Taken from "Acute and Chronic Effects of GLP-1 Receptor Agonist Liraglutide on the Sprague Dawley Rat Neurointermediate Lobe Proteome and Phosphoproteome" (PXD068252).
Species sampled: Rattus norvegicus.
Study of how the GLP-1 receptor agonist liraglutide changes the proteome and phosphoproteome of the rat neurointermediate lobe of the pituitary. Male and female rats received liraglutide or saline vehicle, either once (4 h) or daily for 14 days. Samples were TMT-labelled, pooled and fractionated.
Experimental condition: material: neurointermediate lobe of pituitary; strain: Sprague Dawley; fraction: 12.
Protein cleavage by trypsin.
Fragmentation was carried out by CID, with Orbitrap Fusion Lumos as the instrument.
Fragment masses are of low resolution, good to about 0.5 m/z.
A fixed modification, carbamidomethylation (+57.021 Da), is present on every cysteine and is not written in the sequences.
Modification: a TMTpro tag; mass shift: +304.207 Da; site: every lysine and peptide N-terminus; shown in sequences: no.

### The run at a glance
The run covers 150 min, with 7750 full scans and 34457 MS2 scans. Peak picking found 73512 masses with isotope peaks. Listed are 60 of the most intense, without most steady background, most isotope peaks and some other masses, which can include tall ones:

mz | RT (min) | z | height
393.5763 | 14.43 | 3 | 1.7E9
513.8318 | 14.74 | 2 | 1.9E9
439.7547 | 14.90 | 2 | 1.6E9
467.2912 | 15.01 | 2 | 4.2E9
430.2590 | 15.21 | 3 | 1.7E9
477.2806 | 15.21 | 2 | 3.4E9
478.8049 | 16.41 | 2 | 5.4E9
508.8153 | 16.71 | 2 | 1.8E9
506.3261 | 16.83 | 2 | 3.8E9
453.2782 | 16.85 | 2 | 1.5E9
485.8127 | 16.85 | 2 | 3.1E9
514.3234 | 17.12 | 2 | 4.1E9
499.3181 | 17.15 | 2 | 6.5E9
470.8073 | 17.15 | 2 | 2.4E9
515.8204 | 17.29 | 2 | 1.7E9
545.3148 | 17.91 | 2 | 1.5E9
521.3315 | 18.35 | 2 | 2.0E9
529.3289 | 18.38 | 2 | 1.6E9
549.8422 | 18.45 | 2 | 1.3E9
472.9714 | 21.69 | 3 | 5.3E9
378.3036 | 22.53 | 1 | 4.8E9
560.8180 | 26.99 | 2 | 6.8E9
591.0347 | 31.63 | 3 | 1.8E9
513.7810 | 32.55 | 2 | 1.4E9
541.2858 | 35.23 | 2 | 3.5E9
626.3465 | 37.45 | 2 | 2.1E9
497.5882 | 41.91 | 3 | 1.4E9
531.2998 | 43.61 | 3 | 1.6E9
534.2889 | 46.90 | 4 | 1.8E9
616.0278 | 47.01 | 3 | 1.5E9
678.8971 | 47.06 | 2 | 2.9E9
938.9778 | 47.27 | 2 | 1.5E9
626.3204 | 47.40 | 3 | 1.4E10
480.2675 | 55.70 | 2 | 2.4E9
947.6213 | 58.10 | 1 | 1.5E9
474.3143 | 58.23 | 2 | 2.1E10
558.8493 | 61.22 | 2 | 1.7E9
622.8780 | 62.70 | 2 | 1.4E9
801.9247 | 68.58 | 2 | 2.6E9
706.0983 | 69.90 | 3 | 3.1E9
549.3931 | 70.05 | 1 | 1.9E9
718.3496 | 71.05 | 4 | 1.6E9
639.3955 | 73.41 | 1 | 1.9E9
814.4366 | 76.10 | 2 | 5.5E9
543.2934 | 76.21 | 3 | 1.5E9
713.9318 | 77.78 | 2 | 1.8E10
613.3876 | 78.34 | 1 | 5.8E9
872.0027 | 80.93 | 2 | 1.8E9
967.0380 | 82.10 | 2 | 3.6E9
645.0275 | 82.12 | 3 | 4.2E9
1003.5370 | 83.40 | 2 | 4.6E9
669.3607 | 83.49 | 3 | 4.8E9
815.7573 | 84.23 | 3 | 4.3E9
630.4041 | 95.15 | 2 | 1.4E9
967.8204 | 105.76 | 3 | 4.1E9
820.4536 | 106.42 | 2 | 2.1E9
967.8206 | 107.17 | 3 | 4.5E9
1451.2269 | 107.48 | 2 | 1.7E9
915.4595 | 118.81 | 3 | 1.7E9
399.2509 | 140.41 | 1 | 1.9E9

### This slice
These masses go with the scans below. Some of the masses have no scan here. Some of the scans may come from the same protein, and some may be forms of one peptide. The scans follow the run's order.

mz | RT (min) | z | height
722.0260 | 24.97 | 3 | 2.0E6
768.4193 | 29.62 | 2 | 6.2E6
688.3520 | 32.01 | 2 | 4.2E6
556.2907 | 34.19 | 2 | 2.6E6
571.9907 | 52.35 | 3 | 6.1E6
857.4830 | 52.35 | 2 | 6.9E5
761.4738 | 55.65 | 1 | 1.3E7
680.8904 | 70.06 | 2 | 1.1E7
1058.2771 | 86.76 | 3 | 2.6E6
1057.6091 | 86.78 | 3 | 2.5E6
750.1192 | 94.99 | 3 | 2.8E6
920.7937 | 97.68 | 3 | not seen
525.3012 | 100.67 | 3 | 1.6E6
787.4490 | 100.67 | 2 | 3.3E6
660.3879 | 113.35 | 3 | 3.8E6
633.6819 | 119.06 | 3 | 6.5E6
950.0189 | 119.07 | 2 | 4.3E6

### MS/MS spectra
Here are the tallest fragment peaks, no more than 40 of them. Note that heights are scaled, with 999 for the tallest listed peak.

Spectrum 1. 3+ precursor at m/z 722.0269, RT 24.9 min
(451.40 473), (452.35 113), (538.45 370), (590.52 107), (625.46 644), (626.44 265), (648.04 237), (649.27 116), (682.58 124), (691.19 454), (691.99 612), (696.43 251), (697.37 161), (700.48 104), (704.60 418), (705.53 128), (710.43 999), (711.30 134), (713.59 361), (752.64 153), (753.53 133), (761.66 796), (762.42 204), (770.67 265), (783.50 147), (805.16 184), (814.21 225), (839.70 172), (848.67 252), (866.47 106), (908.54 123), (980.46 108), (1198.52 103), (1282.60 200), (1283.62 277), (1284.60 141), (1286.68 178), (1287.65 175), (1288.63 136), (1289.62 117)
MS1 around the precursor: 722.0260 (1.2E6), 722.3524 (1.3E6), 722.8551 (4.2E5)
Identified fragments: y1 (451.40); y1 M+1 (452.35); y2 (538.45); y3 (625.46); y3 M+1 (626.44); b11++ (648.04); b12-H2O++ (682.58); b12++ (691.19); y4 (696.43); b14-H2O++ (761.66); b14++ (770.67); y5 (783.50); b15-H2O++ (805.16); b15++ (814.21); b16-H2O++ (848.67); b7 (908.54)
Call: EGSAGSDSGQNSSASSK (prob. 90%)

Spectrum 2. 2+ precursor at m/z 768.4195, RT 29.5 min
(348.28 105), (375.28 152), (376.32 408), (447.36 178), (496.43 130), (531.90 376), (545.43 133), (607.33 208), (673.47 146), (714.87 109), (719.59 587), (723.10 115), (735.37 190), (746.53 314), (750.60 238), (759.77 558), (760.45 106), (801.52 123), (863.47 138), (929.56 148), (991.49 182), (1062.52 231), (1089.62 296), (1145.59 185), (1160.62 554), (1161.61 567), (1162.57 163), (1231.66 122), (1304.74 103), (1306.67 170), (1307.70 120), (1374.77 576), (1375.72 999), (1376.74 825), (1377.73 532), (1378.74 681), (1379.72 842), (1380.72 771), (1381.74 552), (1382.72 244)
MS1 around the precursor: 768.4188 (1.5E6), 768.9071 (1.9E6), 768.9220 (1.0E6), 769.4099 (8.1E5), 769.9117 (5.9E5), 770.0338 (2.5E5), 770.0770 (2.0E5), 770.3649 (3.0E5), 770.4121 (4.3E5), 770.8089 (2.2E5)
Identified fragments: a1 (348.28); y3 (375.28); b1 (376.32); b2 (447.36); y5 or y9++ (545.43); b3 (607.33); y6 (673.47); b4 (735.37); prec-H2O++ (759.77); y7 (801.52); b5 (863.47); y8 (929.56); b6 (991.49); b7 (1062.52); y9 (1089.62); y10 (1160.62); b8 (1161.61); b8 M+1 (1162.57)
Call: AACQQQAVTVR (prob. 99%)

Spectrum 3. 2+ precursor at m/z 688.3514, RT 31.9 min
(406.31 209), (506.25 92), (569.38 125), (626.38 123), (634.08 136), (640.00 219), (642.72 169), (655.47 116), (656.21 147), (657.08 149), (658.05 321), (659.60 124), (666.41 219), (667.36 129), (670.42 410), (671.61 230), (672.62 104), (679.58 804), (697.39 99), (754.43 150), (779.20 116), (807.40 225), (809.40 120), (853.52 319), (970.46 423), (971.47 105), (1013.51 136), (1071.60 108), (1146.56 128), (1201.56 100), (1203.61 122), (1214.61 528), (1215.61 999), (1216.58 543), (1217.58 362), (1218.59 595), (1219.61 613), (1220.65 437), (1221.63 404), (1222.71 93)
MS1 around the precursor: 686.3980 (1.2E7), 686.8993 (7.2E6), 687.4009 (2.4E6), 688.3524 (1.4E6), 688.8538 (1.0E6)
Identified fragments: b1 (406.31); y4-NH3 (506.25); b2 (569.38); b3 (626.38); prec-H2O++ (679.58); b4 (697.39); b5 (754.43); y8 (807.40); b6 (853.52); y9 (970.46); y9 M+1 (971.47); b7 (1013.51); b9 (1201.56)
Call: TYGAGVCSTR (prob. 99%)

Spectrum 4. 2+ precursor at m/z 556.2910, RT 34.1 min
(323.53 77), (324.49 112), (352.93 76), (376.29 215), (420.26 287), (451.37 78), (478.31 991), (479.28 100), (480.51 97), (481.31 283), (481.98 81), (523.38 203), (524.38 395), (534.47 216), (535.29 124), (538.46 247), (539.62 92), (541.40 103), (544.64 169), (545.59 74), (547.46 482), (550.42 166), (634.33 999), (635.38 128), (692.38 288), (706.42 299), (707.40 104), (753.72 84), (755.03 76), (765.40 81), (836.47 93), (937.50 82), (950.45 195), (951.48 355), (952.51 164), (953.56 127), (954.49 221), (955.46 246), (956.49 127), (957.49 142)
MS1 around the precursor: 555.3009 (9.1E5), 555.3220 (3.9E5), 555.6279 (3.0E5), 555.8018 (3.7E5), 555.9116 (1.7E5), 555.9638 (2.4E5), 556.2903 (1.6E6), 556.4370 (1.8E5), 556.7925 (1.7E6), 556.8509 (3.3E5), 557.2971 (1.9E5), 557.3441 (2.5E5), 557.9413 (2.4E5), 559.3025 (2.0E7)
Identified fragments: b1 (420.26); y4 (478.31); y4 M+1 (479.28); prec-H2O++ (547.46); b3 (634.33); b3 M+1 (635.38); y6 (692.38); b4 (765.40); b5 (836.47); b6 (937.50)
Call: DVDMATR (prob. 95%)

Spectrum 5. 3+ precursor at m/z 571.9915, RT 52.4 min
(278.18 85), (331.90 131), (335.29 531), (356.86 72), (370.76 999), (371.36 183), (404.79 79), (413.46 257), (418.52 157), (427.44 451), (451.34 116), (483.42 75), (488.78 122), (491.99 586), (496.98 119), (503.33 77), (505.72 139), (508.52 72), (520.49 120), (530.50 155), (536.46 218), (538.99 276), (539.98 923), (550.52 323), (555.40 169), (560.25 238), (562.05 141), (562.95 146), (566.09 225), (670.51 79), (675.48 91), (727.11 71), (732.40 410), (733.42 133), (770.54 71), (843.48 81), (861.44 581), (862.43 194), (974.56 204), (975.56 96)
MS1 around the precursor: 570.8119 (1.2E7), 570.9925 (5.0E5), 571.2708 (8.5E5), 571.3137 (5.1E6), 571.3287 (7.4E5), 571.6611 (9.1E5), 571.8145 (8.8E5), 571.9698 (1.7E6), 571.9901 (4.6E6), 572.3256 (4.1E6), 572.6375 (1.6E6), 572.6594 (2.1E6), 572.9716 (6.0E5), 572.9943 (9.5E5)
Identified fragments: b2++ (278.18); b3++ (335.29); b4++ (370.76); b5++ (427.44); b6++ (491.99); y4 (503.33); b7++ (520.49); b2 (555.40); b8-H2O++ (562.05); prec-H2O+++ (566.09); b10++ (670.51); y6 (675.48); b11++ (727.11); y7 (732.40); y7 M+1 (733.42); b12++ (770.54); y8-H2O (843.48); y8 (861.44); y8 M+1 (862.43); y9 (974.56); y9 M+1 (975.56)
Call: LHNAIEGTAQLSR (prob. 99%)

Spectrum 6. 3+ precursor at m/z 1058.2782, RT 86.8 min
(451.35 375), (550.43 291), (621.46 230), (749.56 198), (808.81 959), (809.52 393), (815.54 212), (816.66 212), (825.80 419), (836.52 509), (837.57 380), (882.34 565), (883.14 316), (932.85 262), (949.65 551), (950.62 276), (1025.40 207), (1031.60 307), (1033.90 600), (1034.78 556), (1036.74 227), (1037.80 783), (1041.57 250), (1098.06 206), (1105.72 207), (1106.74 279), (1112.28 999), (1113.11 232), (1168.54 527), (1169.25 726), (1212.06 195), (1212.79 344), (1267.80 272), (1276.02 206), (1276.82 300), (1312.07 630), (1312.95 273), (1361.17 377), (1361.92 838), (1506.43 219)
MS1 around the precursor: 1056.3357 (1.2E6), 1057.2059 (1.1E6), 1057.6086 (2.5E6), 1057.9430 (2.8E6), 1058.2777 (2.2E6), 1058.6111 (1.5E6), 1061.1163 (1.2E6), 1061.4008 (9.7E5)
Identified fragments: y1 (451.35); y2 (550.43); y3 (621.46); y4 (749.56); y5 (836.52); b11++ (882.34); y6 or b3 (949.65); b14-H2O++ or b14-NH3++ (1025.40); b14++ (1033.90); y8 (1105.72); y19++ or b16++ (1112.28); b17++ (1168.54); b18++ (1212.06); b19++ (1276.02); b20++ (1312.07); b21++ (1361.17)
Call: N[Deamidated]PKPSETSTVLTSDGVLSQAVK at M+1 (prob. 60%) or NPKPSETSTVLTSDGVLSQAVK at M+2 (prob. 30%)

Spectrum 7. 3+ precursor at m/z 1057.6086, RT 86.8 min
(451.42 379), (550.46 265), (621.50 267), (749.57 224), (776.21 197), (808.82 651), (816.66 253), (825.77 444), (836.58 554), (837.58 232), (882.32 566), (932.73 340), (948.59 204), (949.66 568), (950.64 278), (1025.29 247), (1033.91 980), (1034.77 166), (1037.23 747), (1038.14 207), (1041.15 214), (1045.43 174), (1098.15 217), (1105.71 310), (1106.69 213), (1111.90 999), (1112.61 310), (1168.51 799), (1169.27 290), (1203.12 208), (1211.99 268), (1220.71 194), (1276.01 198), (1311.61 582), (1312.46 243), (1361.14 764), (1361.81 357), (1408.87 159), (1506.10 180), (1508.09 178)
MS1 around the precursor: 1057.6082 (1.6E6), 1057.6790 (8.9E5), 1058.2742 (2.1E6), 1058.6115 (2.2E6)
Identified fragments: y1 (451.42); y2 (550.46); y3 (621.50); y4 (749.57); b9++ (776.21); b10++ (825.77); y5 (836.58); y5 M+1 (837.58); b11++ (882.32); b12++ (932.73); b3 (948.59); y6 (949.66); y6 M+1 (950.64); b14++ (1033.91); y8 (1105.71); y8 M+1 (1106.69); b16++ (1111.90); b17++ (1168.51); b18++ (1211.99); y9 (1220.71); b19++ (1276.01); b20++ (1311.61); b21++ (1361.14); y11 (1408.87)
Call: NPKPSETSTVLTSDGVLSQAVK (prob. 99%)

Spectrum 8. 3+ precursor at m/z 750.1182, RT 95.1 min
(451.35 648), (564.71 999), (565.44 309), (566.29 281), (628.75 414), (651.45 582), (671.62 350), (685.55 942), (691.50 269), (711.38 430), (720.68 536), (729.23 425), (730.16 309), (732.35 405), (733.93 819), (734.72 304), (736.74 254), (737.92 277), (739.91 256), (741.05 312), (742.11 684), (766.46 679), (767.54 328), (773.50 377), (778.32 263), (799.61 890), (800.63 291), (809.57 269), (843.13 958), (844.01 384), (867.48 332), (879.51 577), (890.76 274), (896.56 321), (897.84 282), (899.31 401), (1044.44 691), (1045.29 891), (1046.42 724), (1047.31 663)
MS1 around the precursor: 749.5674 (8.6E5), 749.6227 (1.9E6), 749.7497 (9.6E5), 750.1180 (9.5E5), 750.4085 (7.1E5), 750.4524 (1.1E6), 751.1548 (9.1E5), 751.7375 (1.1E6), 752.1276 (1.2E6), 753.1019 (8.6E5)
Identified fragments: y1 (451.35); b5++ (628.75); y3 (651.45); b6++ (685.55); b7++ (742.11); y4 (766.46); y4 M+1 (767.54); b8++ (799.61); b9++ (843.13); y5 (879.51); b10-H2O++ or y10-NH3++ (890.76)
Call: FEKDQIIDSLK (prob. 99%)

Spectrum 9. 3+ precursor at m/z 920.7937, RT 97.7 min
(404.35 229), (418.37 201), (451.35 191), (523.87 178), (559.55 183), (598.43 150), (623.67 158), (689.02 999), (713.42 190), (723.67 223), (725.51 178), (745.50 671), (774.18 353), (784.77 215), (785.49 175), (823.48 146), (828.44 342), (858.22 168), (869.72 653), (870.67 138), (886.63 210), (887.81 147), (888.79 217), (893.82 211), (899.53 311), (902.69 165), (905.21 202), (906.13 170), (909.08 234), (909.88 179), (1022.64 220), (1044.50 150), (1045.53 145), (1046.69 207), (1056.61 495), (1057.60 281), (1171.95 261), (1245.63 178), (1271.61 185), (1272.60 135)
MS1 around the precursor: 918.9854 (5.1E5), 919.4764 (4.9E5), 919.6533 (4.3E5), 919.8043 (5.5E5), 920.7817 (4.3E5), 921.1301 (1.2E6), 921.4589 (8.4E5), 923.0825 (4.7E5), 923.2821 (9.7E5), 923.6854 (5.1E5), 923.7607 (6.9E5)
Identified fragments: b1 (404.35); y1 (451.35); y2 (598.43); b10++ (689.02); y3 (713.42); b11++ (745.50); b12++ (774.18); y4 (828.44); y13++ (858.22); b6-H2O (899.53); y16++ (1022.64); b7 (1046.69); y6 (1056.61); y6 M+1 (1057.60); b9 (1245.63); y9 (1271.61); y9 M+1 (1272.60)
Call: VPTDEAEAQMLGSADLDDM[Oxidation]K (prob. 99%)

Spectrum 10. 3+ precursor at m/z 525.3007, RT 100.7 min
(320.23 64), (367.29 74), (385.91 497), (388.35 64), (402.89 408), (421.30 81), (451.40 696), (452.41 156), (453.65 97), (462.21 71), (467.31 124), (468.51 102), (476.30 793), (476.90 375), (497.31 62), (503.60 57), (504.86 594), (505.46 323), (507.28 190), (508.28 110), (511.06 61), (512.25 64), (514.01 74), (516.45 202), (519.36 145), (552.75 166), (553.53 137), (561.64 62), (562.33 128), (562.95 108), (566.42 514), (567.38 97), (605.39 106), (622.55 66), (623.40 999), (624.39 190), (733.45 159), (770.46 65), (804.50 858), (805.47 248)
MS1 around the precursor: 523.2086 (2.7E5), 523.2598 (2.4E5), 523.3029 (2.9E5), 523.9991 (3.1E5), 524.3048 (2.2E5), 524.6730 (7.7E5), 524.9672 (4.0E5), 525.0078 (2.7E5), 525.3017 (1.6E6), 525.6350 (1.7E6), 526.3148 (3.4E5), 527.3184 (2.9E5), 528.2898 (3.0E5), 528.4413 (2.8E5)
Identified fragments: b3++ (367.29); y4++ (385.91); b4++ (402.89); y5++ (421.30); y1 (451.40); y1 M+1 (452.41); b5-H2O++ (467.31); b5++ (476.30); b6++ (504.86); prec-H2O+++ (519.36); b7++ (562.33); y2 (566.42); y2 M+1 (567.38); y3-H2O (605.39); y3 (623.40); y3 M+1 (624.39); b3 (733.45); y4 (770.46); b4 (804.50); b4 M+1 (805.47)
Call: LWEAFGDK (prob. 99%)

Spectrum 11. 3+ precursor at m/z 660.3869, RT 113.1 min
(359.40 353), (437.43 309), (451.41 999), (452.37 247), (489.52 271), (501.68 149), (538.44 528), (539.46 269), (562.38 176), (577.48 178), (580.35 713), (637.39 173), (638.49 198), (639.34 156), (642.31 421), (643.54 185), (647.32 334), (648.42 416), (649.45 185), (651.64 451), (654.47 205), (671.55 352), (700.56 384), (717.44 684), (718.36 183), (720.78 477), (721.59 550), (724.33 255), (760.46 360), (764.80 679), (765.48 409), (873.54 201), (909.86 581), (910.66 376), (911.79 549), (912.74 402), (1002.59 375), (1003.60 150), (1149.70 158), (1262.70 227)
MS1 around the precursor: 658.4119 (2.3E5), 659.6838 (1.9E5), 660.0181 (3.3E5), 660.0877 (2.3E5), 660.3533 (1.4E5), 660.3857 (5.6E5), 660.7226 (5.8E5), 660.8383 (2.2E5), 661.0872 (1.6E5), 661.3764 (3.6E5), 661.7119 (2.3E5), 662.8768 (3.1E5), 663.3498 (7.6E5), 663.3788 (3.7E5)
Identified fragments: y3++ (359.40); b5++ (437.43); y1 (451.41); y1 M+1 (452.37); y5++ (489.52); b6++ (501.68); y2-H2O (562.38); y2 (580.35); b3 (647.32); prec-H2O+++ (654.47); b9++ (700.56); y3 (717.44); y3 M+1 (718.36); y9++ (724.33); b4 (760.46); b10++ (764.80); b5 (873.54); b6 (1002.59); b6 M+1 (1003.60); b7 (1149.70); b8 (1262.70)
Call: VQDLLEFLHEK (prob. 99%)

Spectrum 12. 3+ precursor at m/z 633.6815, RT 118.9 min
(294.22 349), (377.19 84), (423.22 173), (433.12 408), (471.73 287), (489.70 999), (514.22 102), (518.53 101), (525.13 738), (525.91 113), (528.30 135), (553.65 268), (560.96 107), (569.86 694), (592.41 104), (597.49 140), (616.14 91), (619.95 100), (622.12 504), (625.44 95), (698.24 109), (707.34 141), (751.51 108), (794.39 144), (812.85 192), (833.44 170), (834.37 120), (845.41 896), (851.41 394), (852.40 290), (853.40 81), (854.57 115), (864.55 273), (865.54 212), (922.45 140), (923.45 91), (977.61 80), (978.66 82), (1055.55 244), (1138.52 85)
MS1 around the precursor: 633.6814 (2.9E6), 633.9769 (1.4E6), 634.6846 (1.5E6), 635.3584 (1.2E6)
Identified fragments: y3 (377.19); y10++ (518.53); b6++ (525.13); b7++ (553.65); y5 (592.41); b10++ (698.24); y6 (707.34); b3 (751.51); y7 (794.39); b12++ (812.85); y8-H2O (833.44); y8 (851.41); b4 (864.55); y9 (922.45); y9 M+1 (923.45); b5 (977.61)
Call: IFWLLAGSDSQTTR (prob. 90%)

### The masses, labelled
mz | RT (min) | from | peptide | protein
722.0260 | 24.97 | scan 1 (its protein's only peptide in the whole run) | EGSAGSDSGQNSSASSK | Ift88 (rests on one peptide)
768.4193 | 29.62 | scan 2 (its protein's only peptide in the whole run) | AACQQQAVTVR | Paxx (rests on one peptide)
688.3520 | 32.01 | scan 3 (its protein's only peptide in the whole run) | TYGAGVCSTR | Sptlc2 (rests on one peptide)
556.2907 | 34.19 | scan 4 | DVDMATR | Trio
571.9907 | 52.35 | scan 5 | LHNAIEGTAQLSR | Dkc1
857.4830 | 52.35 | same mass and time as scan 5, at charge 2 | LHNAIEGTAQLSR | Dkc1
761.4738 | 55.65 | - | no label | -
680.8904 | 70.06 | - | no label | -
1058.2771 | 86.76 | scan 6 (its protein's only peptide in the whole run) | N[Deamidated]PKPSETSTVLTSDGVLSQAVK at M+1 (uncertain) | Gpkow (rests on one peptide)
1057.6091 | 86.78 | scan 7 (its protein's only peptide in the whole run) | NPKPSETSTVLTSDGVLSQAVK | Gpkow (rests on one peptide)
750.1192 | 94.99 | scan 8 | FEKDQIIDSLK | Scyl2
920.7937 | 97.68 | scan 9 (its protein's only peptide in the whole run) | VPTDEAEAQMLGSADLDDM[Oxidation]K | Slc4a3 (rests on one peptide)
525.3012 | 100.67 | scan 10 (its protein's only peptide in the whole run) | LWEAFGDK | Atg16l1 (rests on one peptide)
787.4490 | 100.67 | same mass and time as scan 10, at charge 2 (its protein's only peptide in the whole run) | LWEAFGDK | Atg16l1 (rests on one peptide)
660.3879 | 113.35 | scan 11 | VQDLLEFLHEK | Trio
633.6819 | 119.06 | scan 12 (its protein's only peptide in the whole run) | IFWLLAGSDSQTTR | Thnsl2 (rests on one peptide)
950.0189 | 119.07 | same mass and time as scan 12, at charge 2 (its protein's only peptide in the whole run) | IFWLLAGSDSQTTR | Thnsl2 (rests on one peptide)

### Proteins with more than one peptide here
- Scans 4 and 11: 2 peptides of Triple functional domain protein (Trio, F1M0Z1). These scans cover residues 871-888 of its 3100 residues.